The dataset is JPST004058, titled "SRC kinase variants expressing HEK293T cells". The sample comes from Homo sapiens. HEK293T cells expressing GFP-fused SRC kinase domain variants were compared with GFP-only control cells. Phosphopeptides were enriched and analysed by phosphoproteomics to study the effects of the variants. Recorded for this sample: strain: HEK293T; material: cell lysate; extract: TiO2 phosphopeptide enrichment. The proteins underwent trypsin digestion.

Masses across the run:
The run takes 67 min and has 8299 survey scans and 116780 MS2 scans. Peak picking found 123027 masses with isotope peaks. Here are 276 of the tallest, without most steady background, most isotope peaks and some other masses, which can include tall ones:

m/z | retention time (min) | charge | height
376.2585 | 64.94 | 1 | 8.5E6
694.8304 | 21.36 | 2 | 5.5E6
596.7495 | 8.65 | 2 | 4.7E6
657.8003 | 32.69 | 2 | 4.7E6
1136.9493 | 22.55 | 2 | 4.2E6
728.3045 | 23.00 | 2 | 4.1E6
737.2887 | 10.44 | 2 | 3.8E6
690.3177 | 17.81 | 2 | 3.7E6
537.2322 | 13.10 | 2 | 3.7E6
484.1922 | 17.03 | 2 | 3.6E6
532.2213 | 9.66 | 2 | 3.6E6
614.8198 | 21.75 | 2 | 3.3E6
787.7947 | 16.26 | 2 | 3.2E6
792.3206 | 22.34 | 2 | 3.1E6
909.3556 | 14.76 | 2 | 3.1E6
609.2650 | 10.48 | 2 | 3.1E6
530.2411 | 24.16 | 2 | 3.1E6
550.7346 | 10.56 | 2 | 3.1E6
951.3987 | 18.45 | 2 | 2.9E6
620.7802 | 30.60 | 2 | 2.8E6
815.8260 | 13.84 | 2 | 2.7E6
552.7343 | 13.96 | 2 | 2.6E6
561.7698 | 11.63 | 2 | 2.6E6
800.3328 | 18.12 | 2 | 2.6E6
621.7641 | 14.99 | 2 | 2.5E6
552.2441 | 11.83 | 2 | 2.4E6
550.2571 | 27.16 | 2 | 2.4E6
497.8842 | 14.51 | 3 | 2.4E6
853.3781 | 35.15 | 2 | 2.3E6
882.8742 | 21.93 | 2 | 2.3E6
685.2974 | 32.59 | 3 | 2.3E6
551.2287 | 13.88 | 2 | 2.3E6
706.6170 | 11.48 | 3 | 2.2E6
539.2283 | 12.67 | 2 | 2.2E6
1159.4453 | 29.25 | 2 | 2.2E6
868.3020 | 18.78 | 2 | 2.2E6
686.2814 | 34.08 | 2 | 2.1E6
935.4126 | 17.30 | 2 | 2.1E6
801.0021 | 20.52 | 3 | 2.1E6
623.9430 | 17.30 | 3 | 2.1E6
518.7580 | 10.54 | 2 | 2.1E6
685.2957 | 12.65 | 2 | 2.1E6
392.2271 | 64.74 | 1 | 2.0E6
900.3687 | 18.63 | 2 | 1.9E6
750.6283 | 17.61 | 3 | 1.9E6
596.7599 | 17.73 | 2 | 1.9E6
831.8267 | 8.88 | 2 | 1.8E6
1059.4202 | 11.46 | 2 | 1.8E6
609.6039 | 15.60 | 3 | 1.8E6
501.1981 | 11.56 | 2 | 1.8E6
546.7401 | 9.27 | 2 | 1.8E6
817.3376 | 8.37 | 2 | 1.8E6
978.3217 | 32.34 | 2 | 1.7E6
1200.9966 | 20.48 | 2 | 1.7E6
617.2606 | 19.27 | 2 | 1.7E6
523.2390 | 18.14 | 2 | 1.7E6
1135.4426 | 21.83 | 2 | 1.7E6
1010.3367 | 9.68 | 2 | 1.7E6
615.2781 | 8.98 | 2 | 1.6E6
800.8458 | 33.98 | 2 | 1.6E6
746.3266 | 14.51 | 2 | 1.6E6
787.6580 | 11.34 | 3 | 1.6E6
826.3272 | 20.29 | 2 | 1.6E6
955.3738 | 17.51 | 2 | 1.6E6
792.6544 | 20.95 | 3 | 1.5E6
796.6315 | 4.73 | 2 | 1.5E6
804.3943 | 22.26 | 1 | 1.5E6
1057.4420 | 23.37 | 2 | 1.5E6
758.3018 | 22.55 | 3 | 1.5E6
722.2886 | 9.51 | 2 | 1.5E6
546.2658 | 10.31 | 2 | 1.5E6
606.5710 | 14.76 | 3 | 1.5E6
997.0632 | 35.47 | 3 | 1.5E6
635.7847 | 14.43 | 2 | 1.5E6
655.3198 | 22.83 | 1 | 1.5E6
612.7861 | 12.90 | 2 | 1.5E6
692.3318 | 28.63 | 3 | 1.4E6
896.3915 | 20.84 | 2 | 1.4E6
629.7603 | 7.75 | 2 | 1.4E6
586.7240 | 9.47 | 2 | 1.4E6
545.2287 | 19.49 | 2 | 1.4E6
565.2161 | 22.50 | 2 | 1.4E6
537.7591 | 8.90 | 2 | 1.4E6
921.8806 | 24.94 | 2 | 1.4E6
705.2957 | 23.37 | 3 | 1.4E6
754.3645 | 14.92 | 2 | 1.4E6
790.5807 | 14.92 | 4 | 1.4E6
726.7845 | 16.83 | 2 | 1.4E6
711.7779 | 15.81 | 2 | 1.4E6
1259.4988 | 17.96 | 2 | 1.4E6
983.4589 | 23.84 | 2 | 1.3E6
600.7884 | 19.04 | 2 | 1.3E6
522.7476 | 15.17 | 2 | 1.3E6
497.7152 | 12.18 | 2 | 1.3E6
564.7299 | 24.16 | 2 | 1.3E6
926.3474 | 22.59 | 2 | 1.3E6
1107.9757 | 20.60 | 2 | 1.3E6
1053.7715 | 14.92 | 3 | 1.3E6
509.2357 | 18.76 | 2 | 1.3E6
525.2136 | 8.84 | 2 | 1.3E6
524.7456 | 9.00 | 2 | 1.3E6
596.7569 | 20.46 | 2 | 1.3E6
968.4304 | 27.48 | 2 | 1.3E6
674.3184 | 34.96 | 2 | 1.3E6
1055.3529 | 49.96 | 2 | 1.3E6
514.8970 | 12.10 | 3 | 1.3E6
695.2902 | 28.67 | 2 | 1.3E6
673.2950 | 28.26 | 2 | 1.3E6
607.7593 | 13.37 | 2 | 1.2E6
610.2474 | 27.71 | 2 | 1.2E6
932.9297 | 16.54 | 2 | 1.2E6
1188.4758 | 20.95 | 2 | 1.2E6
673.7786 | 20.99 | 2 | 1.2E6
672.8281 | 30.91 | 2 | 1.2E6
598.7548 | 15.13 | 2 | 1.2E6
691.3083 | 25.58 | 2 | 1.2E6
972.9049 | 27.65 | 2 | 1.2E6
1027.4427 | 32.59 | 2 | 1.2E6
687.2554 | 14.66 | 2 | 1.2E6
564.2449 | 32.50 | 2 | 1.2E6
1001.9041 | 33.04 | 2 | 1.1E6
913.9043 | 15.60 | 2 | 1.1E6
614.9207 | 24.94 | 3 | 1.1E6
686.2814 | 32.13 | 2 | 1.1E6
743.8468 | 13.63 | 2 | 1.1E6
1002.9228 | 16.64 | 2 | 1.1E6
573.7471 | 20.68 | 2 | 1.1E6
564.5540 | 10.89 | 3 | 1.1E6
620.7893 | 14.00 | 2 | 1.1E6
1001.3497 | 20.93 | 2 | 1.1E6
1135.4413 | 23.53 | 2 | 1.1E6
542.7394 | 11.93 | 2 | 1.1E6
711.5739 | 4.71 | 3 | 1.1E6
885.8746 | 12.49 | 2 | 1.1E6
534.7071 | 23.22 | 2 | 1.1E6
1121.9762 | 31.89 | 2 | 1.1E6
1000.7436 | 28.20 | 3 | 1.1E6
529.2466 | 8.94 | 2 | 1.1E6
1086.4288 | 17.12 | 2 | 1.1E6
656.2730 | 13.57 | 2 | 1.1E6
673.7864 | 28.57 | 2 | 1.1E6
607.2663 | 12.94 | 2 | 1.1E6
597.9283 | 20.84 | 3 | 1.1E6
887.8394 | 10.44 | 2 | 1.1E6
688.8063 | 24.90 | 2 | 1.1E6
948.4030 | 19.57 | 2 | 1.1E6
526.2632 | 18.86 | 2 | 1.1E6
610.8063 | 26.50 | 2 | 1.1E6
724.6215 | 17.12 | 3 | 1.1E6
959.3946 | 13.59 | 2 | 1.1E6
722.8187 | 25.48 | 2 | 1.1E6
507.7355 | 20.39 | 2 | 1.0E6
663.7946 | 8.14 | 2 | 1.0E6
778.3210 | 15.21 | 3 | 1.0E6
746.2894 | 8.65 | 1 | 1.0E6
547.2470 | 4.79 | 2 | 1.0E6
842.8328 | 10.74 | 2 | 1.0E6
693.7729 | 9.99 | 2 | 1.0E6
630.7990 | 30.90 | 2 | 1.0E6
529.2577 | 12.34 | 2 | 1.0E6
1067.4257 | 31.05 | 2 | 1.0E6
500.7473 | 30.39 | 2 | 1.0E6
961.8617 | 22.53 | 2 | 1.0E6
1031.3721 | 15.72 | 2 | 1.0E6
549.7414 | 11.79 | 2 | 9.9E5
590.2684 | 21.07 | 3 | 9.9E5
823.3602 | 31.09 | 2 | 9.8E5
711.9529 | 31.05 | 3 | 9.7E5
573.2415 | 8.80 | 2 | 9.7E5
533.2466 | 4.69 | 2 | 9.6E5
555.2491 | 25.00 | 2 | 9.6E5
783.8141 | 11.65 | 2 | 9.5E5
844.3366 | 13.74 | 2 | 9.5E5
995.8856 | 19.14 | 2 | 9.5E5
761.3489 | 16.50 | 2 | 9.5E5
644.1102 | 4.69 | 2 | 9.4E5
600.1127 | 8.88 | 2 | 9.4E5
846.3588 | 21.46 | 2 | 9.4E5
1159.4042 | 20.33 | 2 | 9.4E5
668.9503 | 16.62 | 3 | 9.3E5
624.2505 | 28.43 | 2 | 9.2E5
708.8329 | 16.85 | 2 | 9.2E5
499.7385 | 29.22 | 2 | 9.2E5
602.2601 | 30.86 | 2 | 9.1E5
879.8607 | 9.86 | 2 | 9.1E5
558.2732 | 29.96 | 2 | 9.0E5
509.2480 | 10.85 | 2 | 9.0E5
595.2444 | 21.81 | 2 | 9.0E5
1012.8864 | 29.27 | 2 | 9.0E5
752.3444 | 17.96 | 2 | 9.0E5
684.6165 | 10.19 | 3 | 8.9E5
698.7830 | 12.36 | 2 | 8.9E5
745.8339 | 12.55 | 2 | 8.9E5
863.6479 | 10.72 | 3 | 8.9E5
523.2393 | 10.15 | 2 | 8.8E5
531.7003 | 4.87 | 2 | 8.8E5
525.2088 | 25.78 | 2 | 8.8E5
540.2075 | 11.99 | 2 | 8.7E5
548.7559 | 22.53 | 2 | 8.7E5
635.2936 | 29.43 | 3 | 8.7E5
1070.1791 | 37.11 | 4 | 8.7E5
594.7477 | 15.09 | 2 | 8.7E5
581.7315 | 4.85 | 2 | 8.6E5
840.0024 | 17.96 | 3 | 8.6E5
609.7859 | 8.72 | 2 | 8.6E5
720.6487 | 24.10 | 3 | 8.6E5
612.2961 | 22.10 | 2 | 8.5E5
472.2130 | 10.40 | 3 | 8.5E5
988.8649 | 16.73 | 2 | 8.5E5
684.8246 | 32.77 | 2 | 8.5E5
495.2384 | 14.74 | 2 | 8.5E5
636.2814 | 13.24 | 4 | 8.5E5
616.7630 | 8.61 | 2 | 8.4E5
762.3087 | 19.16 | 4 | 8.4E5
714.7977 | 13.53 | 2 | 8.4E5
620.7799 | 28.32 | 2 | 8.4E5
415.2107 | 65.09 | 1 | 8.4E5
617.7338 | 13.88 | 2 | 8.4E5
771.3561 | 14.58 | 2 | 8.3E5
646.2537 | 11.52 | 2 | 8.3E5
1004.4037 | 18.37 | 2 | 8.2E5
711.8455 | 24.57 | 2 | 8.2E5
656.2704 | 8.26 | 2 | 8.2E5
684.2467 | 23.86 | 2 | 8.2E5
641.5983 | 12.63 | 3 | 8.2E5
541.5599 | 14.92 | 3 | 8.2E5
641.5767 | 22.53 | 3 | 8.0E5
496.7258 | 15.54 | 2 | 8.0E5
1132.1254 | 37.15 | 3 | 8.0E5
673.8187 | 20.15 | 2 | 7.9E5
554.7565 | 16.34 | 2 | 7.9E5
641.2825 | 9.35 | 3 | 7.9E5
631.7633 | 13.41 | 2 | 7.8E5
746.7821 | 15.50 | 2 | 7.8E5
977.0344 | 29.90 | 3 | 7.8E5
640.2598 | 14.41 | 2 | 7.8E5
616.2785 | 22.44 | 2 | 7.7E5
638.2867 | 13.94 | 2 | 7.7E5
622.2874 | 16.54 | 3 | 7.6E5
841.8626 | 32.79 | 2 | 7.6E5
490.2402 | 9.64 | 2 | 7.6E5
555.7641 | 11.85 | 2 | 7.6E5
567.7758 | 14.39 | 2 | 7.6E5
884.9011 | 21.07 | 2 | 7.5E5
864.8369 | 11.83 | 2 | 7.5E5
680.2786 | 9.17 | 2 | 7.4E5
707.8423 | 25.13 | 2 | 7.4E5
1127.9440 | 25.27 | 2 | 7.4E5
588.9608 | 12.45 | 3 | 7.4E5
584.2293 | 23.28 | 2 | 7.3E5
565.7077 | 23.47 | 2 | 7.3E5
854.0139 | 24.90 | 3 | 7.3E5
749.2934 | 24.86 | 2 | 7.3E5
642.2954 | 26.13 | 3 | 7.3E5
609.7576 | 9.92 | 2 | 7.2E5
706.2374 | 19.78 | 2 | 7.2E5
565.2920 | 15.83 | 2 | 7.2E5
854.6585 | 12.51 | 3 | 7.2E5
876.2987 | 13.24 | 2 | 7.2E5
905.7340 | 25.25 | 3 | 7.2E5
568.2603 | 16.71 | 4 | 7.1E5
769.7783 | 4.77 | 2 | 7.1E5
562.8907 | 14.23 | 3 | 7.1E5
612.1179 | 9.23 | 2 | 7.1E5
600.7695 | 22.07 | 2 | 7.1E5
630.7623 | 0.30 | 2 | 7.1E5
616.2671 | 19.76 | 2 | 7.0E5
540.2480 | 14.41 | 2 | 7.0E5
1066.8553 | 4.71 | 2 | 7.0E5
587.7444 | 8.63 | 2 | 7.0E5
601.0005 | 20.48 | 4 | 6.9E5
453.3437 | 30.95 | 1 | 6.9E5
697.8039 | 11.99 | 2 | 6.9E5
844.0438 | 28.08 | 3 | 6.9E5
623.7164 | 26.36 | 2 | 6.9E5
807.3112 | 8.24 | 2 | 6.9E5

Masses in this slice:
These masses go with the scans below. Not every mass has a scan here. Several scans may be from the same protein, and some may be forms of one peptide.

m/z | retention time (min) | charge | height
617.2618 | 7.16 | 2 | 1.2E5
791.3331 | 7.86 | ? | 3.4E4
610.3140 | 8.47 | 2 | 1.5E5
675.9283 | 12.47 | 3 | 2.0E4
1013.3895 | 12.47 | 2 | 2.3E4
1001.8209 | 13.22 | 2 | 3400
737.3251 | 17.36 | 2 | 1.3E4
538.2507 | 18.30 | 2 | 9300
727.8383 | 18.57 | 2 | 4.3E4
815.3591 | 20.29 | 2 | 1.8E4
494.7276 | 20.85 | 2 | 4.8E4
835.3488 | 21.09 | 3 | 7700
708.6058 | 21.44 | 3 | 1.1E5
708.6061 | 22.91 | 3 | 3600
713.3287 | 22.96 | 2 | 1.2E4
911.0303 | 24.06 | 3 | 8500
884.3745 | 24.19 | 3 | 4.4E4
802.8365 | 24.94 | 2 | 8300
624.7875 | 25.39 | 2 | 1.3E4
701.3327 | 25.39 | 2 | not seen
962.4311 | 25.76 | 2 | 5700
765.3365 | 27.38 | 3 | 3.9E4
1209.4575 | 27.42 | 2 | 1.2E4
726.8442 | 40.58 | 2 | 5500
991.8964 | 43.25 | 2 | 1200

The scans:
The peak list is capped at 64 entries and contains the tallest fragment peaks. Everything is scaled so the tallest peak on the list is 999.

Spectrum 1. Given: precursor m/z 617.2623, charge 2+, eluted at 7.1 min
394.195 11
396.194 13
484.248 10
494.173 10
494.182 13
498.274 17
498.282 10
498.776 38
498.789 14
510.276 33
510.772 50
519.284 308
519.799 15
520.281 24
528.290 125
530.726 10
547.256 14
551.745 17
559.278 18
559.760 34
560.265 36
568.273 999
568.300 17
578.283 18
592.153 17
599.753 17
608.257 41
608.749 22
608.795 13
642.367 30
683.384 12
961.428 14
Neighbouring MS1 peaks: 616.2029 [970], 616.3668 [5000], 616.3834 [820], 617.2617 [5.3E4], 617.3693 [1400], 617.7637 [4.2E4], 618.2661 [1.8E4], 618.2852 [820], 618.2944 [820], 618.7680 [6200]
Candidate sequences:
#1 S(+79.97)RST(+79.97)PVRDR, 40%
#2 S(+79.97)RS(+79.97)TPVRDR, 35%
#3 SRS(+79.97)T(+79.97)PVRDR, 15%
The site of the modification is ambiguous.
Annotated peaks under the best match:
mz,ion
494.173,b4-H3PO4
528.290,y4-NH3
568.273,precursor-H3PO4 2+
592.153,b4
608.257,precursor-H2O 2+
608.749,precursor-NH3 2+
642.367,y5
961.428,b8-H3PO4

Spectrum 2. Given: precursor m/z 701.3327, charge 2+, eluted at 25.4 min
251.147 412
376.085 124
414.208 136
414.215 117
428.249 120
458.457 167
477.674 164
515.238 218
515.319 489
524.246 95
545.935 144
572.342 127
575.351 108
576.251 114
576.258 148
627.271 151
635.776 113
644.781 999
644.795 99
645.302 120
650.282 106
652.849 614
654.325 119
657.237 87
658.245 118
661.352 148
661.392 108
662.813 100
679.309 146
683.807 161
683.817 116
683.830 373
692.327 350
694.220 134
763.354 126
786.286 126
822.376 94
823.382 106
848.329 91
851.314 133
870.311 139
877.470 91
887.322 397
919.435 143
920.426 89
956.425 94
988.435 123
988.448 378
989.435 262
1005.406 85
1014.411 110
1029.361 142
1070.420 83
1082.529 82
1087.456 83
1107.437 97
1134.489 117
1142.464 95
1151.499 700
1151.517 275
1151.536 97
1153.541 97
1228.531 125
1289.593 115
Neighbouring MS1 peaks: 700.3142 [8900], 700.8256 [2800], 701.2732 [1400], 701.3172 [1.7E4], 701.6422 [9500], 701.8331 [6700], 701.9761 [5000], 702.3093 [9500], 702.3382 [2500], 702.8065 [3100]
Candidate sequences:
#1 LHYY(+79.97)ETPTGIK, 90%
Annotated peaks:
mz,ion
251.147,b2
414.215,b3
515.319,y5
576.258,y9 2+
635.776,y10-H2O 2+
644.781,y10 2+
657.237,b4
692.327,precursor-H2O 2+
786.286,b5
887.322,b6
988.435,y8
1134.489,y9-NH3
1142.464,b9
1151.499,y9

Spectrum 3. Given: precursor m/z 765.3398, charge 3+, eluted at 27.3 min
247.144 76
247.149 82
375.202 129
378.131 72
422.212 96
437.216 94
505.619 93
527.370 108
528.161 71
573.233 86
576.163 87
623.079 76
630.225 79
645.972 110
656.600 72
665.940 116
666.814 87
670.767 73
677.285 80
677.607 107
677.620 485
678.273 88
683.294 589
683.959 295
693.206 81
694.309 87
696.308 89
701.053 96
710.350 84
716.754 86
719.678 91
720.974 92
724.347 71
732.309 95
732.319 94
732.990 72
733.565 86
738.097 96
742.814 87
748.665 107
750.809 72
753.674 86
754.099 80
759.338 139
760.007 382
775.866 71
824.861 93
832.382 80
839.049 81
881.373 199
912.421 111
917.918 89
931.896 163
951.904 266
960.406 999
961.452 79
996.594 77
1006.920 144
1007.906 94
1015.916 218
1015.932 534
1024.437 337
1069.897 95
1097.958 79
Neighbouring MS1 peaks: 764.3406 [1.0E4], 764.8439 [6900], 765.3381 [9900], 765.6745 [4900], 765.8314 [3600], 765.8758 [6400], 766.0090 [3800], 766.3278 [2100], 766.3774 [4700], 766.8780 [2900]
Candidate sequences:
#1 VFQGTDEQLNDLY(+79.97)HNHQR, 90%
Annotated peaks:
mz,ion
247.144,b2
375.202,b3
573.233,y8-NH3 2+
683.294,y16 3+
732.319,y17 3+
759.338,y11 2+
881.373,y13 2+
931.896,y14 2+
960.406,y15 2+
1015.916,y16-NH3 2+
1024.437,y16 2+

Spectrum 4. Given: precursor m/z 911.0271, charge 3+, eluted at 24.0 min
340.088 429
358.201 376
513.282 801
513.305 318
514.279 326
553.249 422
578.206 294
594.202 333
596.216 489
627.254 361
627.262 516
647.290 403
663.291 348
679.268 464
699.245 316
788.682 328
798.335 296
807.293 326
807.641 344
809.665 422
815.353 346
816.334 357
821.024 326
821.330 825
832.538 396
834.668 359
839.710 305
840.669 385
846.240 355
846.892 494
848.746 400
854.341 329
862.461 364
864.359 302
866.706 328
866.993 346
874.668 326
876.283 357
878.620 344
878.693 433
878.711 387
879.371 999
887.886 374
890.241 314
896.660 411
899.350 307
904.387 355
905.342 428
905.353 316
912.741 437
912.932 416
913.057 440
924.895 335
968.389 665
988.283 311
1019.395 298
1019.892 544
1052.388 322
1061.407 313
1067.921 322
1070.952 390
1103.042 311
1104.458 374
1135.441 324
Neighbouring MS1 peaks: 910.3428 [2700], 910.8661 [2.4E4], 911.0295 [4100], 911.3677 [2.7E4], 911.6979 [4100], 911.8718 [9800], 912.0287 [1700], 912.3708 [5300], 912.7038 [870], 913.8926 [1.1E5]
Candidate sequences:
#1 ATSPSSSVSGDFDDGHHS(+79.97)VST(+79.97)PGPSR, 15%
#2 ATSPSSSVSGDFDDGHHSVS(+79.97)T(+79.97)PGPSR, 5%
#3 ATSPSSSVSGDFDDGHHS(+79.97)VS(+79.97)TPGPSR, 5%
#4 ATS(+79.97)PSSSVSGDFDDGHHS(+79.97)VSTPGPSR, 5%
The site of the modification is ambiguous.
Annotated peaks under the best match:
mz,ion
513.282,y5
905.353,precursor-NH3 3+
1019.395,b20 2+
1019.892,b20 2+ isotope
1135.441,y21-H2O 2+

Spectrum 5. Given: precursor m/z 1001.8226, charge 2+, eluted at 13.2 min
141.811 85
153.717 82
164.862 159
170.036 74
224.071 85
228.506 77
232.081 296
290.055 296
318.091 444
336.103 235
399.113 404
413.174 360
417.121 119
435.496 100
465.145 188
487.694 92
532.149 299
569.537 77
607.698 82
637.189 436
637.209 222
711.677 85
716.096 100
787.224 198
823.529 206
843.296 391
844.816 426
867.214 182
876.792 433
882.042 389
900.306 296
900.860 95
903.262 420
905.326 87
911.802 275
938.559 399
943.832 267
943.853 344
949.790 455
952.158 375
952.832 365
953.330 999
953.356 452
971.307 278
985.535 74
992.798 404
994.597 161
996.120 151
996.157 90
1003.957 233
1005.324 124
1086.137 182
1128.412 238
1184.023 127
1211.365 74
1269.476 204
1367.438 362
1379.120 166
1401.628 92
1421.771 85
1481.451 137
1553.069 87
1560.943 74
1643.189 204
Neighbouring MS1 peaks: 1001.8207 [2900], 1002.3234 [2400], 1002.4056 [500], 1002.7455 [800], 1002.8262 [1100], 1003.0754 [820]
Candidate sequences: unknown

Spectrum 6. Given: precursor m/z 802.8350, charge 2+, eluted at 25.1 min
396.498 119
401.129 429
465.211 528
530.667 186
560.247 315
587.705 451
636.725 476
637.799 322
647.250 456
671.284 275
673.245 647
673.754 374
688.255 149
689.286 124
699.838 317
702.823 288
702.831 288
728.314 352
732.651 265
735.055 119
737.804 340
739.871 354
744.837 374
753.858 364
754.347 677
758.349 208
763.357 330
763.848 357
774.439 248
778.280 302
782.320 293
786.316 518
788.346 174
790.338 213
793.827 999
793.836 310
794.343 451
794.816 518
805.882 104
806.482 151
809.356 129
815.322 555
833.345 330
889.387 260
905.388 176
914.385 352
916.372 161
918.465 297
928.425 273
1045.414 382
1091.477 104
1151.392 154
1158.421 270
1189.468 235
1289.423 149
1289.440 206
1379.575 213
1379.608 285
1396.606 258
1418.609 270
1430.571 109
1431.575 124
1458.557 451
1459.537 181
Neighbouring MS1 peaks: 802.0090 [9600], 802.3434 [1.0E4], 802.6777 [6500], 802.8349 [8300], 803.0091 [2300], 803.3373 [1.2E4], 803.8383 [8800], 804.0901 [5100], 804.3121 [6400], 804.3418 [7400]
Candidate sequences:
#1 MGNIY(+79.97)RTEY(+79.97)GLK, 99%
Annotated peaks:
mz,ion
465.211,y7-NH3 2+
560.247,y4
671.284,y5-H2O
689.286,y5
790.338,y6
793.827,precursor-H2O 2+
815.322,b6
916.372,b7
928.425,y7-H2O
1045.414,b8
1189.468,y8
1458.557,b11

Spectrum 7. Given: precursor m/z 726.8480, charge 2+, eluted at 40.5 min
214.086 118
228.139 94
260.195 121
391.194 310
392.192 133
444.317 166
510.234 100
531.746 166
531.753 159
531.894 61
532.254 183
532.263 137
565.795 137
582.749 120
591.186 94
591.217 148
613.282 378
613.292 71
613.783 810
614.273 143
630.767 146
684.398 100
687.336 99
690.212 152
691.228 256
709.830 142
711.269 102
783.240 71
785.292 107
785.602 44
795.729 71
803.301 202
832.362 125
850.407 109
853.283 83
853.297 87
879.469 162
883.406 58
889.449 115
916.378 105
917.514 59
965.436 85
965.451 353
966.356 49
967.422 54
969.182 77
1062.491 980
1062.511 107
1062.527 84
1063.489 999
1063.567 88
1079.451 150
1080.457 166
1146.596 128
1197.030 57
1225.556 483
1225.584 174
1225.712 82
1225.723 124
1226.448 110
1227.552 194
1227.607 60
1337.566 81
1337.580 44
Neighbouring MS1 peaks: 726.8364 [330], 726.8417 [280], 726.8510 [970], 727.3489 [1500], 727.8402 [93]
Candidate sequences:
#1 VQYPDYY(+79.97)AIIK, 75%
#2 VQYPDY(+79.97)YAIIK, 20%
The site of the modification is ambiguous.
Annotated peaks under the best match:
mz,ion
260.195,y2
391.194,b3
444.317,y4
531.746,y8 2+
591.217,YY(+79.97)AI internal
613.282,y9 2+
687.336,y5
690.212,PDYY(+79.97)A internal
803.301,PDYY(+79.97)AI internal
850.407,y6
965.436,y7
1062.491,y8
1063.489,y8 isotope
1225.556,y9

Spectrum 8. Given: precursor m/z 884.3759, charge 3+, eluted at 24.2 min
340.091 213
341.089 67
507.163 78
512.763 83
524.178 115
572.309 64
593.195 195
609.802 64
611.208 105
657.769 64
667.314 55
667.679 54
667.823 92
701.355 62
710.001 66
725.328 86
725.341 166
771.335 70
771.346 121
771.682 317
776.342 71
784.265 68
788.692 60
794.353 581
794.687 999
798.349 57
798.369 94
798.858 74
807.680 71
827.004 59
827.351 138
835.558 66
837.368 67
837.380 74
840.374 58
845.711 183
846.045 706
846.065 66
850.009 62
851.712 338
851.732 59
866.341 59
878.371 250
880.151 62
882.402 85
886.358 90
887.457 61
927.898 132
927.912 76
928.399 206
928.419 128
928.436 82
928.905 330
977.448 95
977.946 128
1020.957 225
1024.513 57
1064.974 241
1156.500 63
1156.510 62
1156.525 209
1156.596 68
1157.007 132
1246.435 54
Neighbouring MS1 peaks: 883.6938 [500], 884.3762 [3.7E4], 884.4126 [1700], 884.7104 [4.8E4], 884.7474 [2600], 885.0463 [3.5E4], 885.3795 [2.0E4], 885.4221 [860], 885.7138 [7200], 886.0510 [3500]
Candidate sequences:
#1 ATS(+79.97)PSSSVSGDFDDGHHSVSTPGPSR, 80%
#2 AT(+79.97)SPSSSVSGDFDDGHHSVSTPGPSR, 10%
The site of the modification is ambiguous.
Annotated peaks under the best match:
mz,ion
340.091,b3
512.763,y10 2+
524.178,b5
593.195,b6-H2O
609.802,y12 2+
611.208,b6
667.314,y13 2+
701.355,y7
771.346,y23 3+
771.682,y23 3+ isotope
798.369,y15 2+
851.712,precursor-H3PO4 3+
866.341,b9-H2O
878.371,precursor-H2O 3+
887.457,y9
927.898,y18 2+
928.399,y18 2+ isotope
928.905,y18 2+ 2nd isotope
977.448,y19 2+
977.946,y19 2+ isotope
1020.957,y20 2+
1024.513,y10
1156.510,y23 2+
1157.007,y23 2+ isotope

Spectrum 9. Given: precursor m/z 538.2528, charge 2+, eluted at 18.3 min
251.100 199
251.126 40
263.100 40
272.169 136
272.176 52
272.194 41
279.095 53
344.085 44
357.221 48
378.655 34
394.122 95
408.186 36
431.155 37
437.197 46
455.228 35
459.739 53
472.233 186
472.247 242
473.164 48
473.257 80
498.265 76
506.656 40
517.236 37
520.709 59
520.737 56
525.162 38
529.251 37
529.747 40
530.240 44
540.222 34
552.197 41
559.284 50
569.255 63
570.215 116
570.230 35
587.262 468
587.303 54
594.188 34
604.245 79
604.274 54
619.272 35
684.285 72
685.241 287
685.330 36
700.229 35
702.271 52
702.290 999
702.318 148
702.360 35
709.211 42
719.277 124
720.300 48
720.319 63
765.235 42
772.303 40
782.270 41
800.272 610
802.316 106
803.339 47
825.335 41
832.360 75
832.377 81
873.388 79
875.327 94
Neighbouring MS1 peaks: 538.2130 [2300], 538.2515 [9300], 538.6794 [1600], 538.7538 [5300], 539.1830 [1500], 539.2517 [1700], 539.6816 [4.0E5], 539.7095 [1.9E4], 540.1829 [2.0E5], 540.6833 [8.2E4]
Candidate sequences:
#1 SRLDSY(+79.97)VR, 90%
Annotated peaks:
mz,ion
357.221,b3
455.228,b4-NH3
472.247,b4
529.251,precursor-H2O 2+
529.747,precursor-NH3 2+
559.284,b5
604.245,y4
719.277,y5
802.316,b6
832.360,y6

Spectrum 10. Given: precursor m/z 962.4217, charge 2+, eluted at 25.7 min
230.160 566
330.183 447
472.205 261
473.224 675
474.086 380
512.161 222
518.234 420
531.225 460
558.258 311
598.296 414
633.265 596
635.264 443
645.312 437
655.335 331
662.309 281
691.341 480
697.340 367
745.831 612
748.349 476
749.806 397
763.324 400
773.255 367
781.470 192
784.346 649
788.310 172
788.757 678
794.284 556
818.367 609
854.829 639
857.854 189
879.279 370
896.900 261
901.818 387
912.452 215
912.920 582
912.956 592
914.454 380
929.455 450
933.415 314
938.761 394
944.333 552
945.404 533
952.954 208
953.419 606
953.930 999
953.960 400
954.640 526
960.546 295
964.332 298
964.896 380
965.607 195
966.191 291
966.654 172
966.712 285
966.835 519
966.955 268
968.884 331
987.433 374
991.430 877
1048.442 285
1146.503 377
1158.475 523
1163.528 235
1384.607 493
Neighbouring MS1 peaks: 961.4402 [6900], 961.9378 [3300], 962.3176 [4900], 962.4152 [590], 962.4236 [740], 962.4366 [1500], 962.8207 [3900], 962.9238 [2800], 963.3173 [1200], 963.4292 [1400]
Candidate sequences:
#1 DIENYIQDGKDDY(+79.97)KK, 99%
Annotated peaks:
mz,ion
472.205,b4
518.234,y3
633.265,y4
635.264,b5
748.349,b6
933.415,y7
953.419,precursor-H2O 2+
991.430,b8
1048.442,b9
1158.475,y9-H2O

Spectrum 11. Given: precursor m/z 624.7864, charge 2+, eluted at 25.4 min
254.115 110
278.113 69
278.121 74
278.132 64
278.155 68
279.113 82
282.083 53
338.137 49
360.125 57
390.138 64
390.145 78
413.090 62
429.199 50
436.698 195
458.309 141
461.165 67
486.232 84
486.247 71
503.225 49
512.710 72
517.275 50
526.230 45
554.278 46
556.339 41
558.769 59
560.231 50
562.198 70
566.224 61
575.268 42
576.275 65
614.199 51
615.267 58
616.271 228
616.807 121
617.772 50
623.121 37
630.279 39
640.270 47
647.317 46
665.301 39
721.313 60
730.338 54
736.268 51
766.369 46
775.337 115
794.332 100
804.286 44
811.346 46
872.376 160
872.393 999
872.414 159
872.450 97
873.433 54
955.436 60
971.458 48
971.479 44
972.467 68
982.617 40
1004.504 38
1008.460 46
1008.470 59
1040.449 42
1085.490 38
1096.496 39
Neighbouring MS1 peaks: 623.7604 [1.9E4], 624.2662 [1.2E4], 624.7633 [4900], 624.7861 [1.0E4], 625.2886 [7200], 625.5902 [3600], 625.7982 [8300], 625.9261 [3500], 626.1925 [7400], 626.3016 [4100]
Candidate sequences:
#1 YNVPNSAIY(+79.97)K, 99%
Annotated peaks:
mz,ion
278.113,b2
390.145,y2
436.698,y7 2+
486.232,y8 2+
503.225,y3
616.271,precursor-NH3 2+
775.337,y6
872.393,y7
971.458,y8
1085.490,y9

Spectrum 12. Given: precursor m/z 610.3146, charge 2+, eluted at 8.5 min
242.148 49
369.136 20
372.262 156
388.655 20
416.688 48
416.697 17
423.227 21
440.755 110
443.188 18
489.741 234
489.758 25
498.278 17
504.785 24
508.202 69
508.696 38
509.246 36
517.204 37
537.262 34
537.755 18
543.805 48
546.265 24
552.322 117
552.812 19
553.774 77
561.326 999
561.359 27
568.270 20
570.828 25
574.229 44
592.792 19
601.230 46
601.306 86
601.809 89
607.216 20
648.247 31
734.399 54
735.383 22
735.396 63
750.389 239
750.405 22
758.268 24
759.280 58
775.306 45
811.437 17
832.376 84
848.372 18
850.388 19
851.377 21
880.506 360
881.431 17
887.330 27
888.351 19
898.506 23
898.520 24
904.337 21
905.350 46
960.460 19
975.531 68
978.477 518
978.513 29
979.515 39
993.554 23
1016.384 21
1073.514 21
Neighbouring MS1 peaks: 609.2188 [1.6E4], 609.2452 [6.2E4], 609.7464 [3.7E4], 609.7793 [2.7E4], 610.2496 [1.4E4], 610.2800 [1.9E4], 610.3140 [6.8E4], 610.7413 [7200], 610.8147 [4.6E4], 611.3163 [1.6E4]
Candidate sequences:
#1 LQPERGS(+79.97)PKK, 99%
Annotated peaks:
mz,ion
242.148,b2
372.262,y3
440.755,y8-H3PO4 2+
489.741,y8 2+
504.785,y9-H3PO4 2+
537.262,b9 2+
553.774,y9 2+
561.326,precursor-H3PO4 2+
601.306,precursor-H2O 2+
601.809,precursor-NH3 2+
750.389,b7-H3PO4
848.372,b7
880.506,y8-H3PO4
881.431,y7
960.460,y8-H2O
975.531,b9-H3PO4
978.477,y8
1073.514,b9

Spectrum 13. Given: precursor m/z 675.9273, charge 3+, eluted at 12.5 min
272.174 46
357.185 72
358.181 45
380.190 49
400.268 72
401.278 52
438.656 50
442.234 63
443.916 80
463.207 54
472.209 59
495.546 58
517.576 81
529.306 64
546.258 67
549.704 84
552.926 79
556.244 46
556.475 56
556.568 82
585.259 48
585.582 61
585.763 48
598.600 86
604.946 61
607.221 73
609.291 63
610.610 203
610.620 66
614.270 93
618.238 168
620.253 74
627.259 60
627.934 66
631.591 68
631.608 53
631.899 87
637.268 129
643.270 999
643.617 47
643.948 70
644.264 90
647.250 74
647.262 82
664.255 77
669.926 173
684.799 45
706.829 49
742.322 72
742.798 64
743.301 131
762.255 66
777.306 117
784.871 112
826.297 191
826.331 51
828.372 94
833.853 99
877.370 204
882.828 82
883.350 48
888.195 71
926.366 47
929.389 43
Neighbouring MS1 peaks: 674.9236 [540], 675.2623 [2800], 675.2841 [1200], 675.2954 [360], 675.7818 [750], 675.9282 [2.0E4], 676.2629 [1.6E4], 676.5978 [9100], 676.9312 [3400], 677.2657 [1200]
Candidate sequences:
#1 SSSIS(+79.97)EEKGDS(+79.97)DDEKPR, 99%
Annotated peaks:
mz,ion
272.174,y2
380.190,y6 2+
400.268,y3
472.209,y8-H3PO4 2+
529.306,y4
549.704,y9 2+
643.270,precursor-H3PO4 3+
669.926,precursor-H2O 3+
742.322,y6-NH3
742.798,y12 2+
777.306,y13-H3PO4 2+
826.297,y13 2+
828.372,y7-H3PO4
833.853,y14-H3PO4 2+
877.370,y15-H3PO4 2+
882.828,y14 2+
926.366,y7

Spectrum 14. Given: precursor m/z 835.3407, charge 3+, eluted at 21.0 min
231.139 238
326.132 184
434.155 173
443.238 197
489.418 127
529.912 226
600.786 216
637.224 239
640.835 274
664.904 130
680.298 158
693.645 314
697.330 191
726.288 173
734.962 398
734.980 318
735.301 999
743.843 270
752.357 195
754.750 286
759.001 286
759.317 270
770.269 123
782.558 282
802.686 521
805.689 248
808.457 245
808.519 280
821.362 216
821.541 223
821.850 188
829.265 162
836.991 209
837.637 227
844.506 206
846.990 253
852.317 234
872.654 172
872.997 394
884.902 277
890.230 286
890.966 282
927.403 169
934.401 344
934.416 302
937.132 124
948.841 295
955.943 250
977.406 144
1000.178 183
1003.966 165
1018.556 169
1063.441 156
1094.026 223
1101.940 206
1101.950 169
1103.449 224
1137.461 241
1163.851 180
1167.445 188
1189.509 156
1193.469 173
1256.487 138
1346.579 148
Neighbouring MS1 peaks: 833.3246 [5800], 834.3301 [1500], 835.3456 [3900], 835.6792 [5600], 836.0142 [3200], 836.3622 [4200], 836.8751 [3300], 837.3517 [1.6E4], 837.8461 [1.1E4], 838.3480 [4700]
Candidate sequences:
#1 TEAPGT(+79.97)PEGPEPERPS(+79.97)PGDGNPR, 90%
Annotated peaks:
mz,ion
443.238,y4
637.224,b6
802.686,precursor-H3PO4 3+
821.362,y15 2+
934.401,y17 2+
1101.950,y20 2+
1137.461,y21 2+
1193.469,y22-NH3 2+

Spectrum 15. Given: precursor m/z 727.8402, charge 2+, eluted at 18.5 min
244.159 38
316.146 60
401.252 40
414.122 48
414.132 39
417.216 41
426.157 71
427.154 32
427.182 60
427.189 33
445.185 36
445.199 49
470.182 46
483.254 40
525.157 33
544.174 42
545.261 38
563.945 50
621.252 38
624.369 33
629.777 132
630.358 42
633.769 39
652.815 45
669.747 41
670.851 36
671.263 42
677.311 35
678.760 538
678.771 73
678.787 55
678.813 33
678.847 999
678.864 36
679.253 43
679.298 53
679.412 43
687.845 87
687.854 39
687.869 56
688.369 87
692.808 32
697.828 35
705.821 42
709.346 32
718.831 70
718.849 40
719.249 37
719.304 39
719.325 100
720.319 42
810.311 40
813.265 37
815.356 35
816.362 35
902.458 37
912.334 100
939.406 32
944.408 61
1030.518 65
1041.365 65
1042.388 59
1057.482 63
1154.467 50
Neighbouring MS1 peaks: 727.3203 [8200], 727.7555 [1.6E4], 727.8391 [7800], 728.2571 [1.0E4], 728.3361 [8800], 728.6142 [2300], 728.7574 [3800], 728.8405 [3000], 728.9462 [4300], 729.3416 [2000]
Candidate sequences:
#1 TRS(+79.97)QEQEVLER, 85%
#2 T(+79.97)RSQEQEVLER, 15%
The site of the modification is ambiguous.
Annotated peaks under the best match:
mz,ion
470.182,b7 2+
677.311,y10 2+
678.847,precursor-H3PO4 2+
718.831,precursor-H2O 2+
719.325,precursor-NH3 2+
810.311,b6
902.458,y7
1030.518,y8

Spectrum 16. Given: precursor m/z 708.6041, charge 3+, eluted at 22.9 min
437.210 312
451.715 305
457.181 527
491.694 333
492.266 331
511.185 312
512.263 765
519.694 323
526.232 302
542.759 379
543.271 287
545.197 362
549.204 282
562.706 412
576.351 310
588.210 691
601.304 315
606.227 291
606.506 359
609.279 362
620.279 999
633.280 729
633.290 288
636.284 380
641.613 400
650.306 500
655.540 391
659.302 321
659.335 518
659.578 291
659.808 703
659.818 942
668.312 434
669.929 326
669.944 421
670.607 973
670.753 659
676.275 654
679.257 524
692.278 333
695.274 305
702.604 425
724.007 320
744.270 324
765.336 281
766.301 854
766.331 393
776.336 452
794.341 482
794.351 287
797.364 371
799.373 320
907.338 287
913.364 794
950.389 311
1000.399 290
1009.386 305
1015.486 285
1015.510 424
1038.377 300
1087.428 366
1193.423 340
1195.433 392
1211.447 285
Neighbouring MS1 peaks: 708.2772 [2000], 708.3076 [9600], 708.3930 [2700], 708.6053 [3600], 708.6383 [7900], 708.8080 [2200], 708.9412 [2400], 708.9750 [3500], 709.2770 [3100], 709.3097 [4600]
Candidate sequences:
#1 (+42.01)-M(+15.99)EEDDSYVPSDLT(+79.97)AEER, 55%
Annotated peaks:
mz,ion
451.715,y8-H3PO4 2+
457.181,y7 2+
491.694,y8-H2O 2+
702.604,precursor-H2O 3+
913.364,y7
1000.399,y8
1193.423,b10-H2O
1211.447,b10

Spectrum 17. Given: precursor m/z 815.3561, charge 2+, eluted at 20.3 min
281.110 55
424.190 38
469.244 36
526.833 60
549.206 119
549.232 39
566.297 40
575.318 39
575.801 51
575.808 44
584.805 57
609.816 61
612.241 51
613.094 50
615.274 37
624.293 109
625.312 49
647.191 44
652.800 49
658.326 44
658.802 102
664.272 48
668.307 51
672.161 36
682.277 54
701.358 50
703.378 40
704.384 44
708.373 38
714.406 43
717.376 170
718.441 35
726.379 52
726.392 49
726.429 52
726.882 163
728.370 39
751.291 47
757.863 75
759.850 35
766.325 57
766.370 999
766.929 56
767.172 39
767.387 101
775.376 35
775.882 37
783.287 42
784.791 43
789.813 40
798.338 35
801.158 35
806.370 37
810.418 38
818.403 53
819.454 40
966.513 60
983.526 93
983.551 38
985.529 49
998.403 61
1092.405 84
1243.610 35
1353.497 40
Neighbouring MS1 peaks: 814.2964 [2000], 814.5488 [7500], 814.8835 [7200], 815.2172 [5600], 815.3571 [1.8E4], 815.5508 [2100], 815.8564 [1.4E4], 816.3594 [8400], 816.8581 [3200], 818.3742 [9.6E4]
Candidate sequences:
#1 SKS(+79.97)PS(+79.97)PPRLTEDR, 85%
Annotated peaks:
mz,ion
549.206,b5-H3PO4
624.293,y10 2+
647.191,b5
658.802,y11-H3PO4 2+
766.370,precursor-H3PO4 2+
966.513,y8-NH3
983.526,y8

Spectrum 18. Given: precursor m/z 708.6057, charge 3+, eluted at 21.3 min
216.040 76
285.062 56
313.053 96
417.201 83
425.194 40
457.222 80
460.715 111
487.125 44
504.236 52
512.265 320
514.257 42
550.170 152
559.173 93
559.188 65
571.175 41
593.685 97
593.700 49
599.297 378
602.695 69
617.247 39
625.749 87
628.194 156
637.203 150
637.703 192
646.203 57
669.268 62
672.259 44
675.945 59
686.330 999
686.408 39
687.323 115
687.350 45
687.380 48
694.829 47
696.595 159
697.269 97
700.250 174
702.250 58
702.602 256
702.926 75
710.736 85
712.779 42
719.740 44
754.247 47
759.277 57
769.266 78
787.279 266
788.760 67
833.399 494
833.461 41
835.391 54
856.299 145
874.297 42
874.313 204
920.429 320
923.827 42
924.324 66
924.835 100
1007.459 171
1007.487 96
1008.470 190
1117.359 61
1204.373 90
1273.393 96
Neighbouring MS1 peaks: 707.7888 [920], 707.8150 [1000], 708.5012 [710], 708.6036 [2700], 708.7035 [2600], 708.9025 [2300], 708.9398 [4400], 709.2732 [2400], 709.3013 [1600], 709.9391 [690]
Candidate sequences:
#1 (+42.01)-M(+15.99)EEDDSY(+79.97)VPSDLTAEER, 45%
#2 (+42.01)-M(+15.99)EEDDS(+79.97)YVPSDLTAEER, 10%
The site of the modification is ambiguous.
Annotated peaks under the best match:
mz,ion
216.040,Imm-Y(ph)
417.201,y7 2+
460.715,y8 2+
504.236,y4
675.945,precursor-H3PO4 3+
702.602,precursor-H2O 3+
702.926,precursor-NH3 3+
833.399,y7
920.429,y8
1204.373,b9
1273.393,b10-H2O

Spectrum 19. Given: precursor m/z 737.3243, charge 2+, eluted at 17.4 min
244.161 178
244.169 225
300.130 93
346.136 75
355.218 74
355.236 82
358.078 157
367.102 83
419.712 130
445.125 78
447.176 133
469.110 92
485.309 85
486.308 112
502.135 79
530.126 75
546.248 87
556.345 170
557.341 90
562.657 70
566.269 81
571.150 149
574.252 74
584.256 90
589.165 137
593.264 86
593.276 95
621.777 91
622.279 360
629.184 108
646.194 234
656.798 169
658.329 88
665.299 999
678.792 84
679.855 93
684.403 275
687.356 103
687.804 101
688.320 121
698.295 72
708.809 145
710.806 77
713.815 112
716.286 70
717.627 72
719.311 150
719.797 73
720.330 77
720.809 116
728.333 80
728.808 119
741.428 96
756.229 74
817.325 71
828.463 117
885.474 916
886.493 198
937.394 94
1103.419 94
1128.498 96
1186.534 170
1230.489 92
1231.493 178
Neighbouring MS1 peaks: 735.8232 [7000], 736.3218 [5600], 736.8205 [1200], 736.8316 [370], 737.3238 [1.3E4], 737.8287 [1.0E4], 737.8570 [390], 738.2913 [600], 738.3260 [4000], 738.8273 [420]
Candidate sequences:
#1 GSSGGY(+79.97)GSGGAALQPK, 99%
Annotated peaks:
mz,ion
244.169,y2
346.136,b5
358.078,GGY(+79.97) internal
485.309,y4
556.345,y5
571.150,b6-H2O
584.256,y12-H2O 2+
589.165,b6
593.264,y12 2+
621.777,y13 2+
646.194,b7
665.299,y14 2+
684.403,y7
708.809,y15 2+
728.808,precursor-NH3 2+
741.428,y8
828.463,y9
885.474,y10
1128.498,y11
1230.489,b14

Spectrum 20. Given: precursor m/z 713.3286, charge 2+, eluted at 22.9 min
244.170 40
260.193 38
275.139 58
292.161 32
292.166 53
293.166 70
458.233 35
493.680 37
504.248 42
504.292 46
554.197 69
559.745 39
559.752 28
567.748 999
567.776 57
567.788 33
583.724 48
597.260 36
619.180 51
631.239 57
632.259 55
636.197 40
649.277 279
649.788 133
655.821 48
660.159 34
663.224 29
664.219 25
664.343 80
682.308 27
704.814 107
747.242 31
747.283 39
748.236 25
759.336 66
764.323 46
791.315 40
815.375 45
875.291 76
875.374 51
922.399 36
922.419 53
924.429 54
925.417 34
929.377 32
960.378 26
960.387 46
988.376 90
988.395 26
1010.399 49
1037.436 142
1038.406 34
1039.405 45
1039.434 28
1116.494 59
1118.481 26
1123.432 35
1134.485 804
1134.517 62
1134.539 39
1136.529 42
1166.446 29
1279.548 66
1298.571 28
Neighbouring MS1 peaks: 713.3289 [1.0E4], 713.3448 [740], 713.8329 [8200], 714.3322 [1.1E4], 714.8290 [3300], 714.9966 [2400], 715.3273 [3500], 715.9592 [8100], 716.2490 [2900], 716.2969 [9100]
Candidate sequences:
#1 KYPDYY(+79.97)QQIK, 55%
#2 KYPDY(+79.97)YQQIK, 45%
The site of the modification is ambiguous.
Annotated peaks under the best match:
mz,ion
260.193,y2
275.139,b2-NH3
292.166,b2
504.248,b4
567.748,y8 2+
583.724,b8 2+
619.180,PDYY(+79.97) internal
649.277,y9 2+
664.343,precursor-H3PO4 2+
704.814,precursor-NH3 2+
747.242,PDYY(+79.97)Q internal
759.336,y5
875.291,PDYY(+79.97)QQ internal
922.399,y6
1010.399,a7
1037.436,y7
1038.406,b7
1039.405,b7 isotope
1116.494,y8-H2O
1134.485,y8
1166.446,b8
1279.548,b9

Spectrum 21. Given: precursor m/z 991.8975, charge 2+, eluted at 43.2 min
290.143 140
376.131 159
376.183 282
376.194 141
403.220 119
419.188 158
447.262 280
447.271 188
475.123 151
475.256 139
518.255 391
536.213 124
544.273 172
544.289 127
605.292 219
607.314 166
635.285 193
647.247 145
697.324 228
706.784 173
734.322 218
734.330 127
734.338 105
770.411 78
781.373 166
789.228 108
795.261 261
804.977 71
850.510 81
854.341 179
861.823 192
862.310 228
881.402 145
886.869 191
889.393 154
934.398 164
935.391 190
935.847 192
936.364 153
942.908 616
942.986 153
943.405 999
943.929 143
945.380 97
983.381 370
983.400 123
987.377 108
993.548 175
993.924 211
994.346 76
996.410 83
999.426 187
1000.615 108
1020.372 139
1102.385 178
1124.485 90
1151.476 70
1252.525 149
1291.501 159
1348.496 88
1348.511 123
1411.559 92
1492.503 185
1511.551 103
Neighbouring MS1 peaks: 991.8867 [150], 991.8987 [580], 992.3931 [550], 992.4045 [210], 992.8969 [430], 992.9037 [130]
Candidate sequences:
#1 LFDVC(+57.02)GS(+79.97)QDFESDLDR, 99%
Annotated peaks:
mz,ion
290.143,y2
376.183,b3
447.262,a4
475.256,b4
518.255,y4
605.292,y5
635.285,b5
734.330,y6
861.823,y14 2+
881.402,y7
889.393,b8-H3PO4
942.908,precursor-H3PO4 2+
943.405,precursor-H3PO4 2+ isotope
983.381,precursor-NH3 2+
987.377,b8
996.410,y8
1102.385,b9
1124.485,y9
1151.476,b10-H3PO4
1291.501,y10
1348.511,y11

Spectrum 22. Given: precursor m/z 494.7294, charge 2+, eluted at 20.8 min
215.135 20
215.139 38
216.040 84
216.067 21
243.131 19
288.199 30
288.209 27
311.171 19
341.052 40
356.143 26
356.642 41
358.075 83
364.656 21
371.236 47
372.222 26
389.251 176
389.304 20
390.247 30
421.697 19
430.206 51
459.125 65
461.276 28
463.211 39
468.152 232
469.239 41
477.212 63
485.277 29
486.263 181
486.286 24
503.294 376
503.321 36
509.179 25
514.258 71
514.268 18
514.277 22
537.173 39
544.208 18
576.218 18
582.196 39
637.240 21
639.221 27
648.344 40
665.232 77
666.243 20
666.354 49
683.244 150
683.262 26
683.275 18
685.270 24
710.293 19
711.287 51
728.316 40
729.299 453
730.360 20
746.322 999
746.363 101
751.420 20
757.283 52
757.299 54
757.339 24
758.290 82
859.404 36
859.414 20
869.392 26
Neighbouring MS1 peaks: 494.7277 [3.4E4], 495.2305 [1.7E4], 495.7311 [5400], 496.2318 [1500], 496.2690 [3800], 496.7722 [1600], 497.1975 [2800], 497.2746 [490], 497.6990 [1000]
Candidate sequences:
#1 ELY(+79.97)NTIR, 95%
Annotated peaks:
mz,ion
215.139,a2
216.040,Imm-Y(ph)
243.131,b2
288.199,y2
364.656,y5-H2O 2+
371.236,y3-H2O
372.222,y3-NH3
389.251,y3
421.697,y6-NH3 2+
430.206,y6 2+
459.125,Y(+79.97)NT internal
468.152,b3-H2O
485.277,y4-H2O
486.263,y4-NH3
503.294,y4
582.196,b4-H2O
683.244,b5-H2O
728.316,y5-H2O
729.299,y5-NH3
746.322,y5
859.404,y6

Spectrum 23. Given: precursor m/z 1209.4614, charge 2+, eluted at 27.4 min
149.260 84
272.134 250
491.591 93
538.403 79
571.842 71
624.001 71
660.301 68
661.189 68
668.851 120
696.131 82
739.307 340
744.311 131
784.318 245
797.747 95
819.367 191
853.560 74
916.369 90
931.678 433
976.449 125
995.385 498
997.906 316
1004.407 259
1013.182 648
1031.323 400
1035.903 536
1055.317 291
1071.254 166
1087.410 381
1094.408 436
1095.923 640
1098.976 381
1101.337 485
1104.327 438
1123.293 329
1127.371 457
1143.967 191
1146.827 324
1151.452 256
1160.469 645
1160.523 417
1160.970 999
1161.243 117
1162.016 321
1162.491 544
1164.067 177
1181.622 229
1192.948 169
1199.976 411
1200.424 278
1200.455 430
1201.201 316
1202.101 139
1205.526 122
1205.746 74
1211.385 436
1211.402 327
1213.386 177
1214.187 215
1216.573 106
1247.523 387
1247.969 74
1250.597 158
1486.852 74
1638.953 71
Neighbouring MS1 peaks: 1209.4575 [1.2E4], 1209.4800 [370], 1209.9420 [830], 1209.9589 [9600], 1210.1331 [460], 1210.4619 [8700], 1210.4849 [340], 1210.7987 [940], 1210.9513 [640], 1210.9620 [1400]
Candidate sequences:
#1 RDDIEDGDSMISS(+79.97)ATS(+79.97)DTGSAK, 10%
#2 RDDIEDGDSMIS(+79.97)SATS(+79.97)DTGSAK, 10%
#3 RDDIEDGDSMIS(+79.97)S(+79.97)ATSDTGSAK, 5%
#4 RDDIEDGDSMISS(+79.97)ATSDTGS(+79.97)AK, 5%
The site of the modification is ambiguous.
Annotated peaks under the best match:
mz,ion
272.134,b2
744.311,b6
784.318,b7-NH3
916.369,b8
1087.410,b21-H3PO4 2+
1160.469,precursor-H3PO4 2+
1160.970,precursor-H3PO4 2+ isotope
1200.455,precursor-H2O 2+
1247.523,b11

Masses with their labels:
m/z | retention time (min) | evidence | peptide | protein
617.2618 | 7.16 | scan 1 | S(+79.97)RST(+79.97)PVRDR (site uncertain) | ACIN1
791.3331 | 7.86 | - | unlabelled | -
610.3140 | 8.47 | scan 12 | LQPERGS(+79.97)PKK | ACIN1
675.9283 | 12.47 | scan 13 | SSSIS(+79.97)EEKGDS(+79.97)DDEKPR | ACIN1
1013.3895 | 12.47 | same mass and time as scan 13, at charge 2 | SSSIS(+79.97)EEKGDS(+79.97)DDEKPR | ACIN1
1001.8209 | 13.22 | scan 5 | unlabelled | -
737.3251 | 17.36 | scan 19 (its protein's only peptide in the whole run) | GSSGGY(+79.97)GSGGAALQPK | WIPF2 (rests on one peptide)
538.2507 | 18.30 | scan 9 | SRLDSY(+79.97)VR | TRAPPC1
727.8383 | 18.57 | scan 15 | TRS(+79.97)QEQEVLER (site uncertain) | ACIN1
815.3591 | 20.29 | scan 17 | SKS(+79.97)PS(+79.97)PPRLTEDR | ACIN1
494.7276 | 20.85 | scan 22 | ELY(+79.97)NTIR | PBRM1 (or a close relative)
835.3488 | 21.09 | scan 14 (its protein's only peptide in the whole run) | TEAPGT(+79.97)PEGPEPERPS(+79.97)PGDGNPR | SLC12A7 (rests on one peptide)
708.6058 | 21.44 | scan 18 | (+42.01)-M(+15.99)EEDDSY(+79.97)VPSDLTAEER (only a guess) | CYTH1, if the peptide is right
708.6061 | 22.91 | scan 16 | (+42.01)-M(+15.99)EEDDSYVPSDLT(+79.97)AEER (uncertain) | CYTH1, if the peptide is right
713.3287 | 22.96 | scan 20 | KYPDYY(+79.97)QQIK (site uncertain) | PBRM1
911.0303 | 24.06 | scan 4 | ATSPSSSVSGDFDDGHHS(+79.97)VST(+79.97)PGPSR (only a guess) | PBRM1, if the peptide is right
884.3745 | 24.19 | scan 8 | ATS(+79.97)PSSSVSGDFDDGHHSVSTPGPSR (site uncertain) | PBRM1
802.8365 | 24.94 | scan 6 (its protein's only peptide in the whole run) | MGNIY(+79.97)RTEY(+79.97)GLK | MRPL3 (rests on one peptide)
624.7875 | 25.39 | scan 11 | YNVPNSAIY(+79.97)K | PBRM1
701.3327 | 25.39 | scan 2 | LHYY(+79.97)ETPTGIK | TRAPPC1
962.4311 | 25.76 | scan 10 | DIENYIQDGKDDY(+79.97)KK | RAD50
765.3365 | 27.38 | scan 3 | VFQGTDEQLNDLY(+79.97)HNHQR | RAD50
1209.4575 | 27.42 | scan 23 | RDDIEDGDSMISS(+79.97)ATS(+79.97)DTGSAK (only a guess) | PBRM1, if the peptide is right
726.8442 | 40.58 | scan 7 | VQYPDYY(+79.97)AIIK (site uncertain) | PBRM1
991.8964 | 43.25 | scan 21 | LFDVC(+57.02)GS(+79.97)QDFESDLDR | RAD50

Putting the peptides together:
- Scans 1, 12, 13, 15 and 17: 5 peptides of Apoptotic chromatin condensation inducer in the nucleus (ACIN1, Q9UKV3). These scans cover residues 206-222, 326-336, 384-396, 723-732 and 1329-1337 of its 1341 residues.
- Scans 2 and 9: 2 peptides of Trafficking protein particle complex subunit 1 (TRAPPC1, Q9Y5R8). These scans cover residues 71-81 and 128-135 of its 145 residues.
- Scans 3, 10 and 21: 3 peptides of DNA repair protein RAD50 (RAD50, Q92878). These scans cover residues 296-313, 629-644 and 960-974 of its 1312 residues.
- Scans 7, 8, 11, 20 and 22: 5 peptides of Protein polybromo-1 (PBRM1, Q86U86). These scans cover residues 8-33, 52-58, 215-225, 416-425 and 462-471 of its 1689 residues. 1 of the peptides could also come from a close relative. Scans 4 and 23 may belong here too.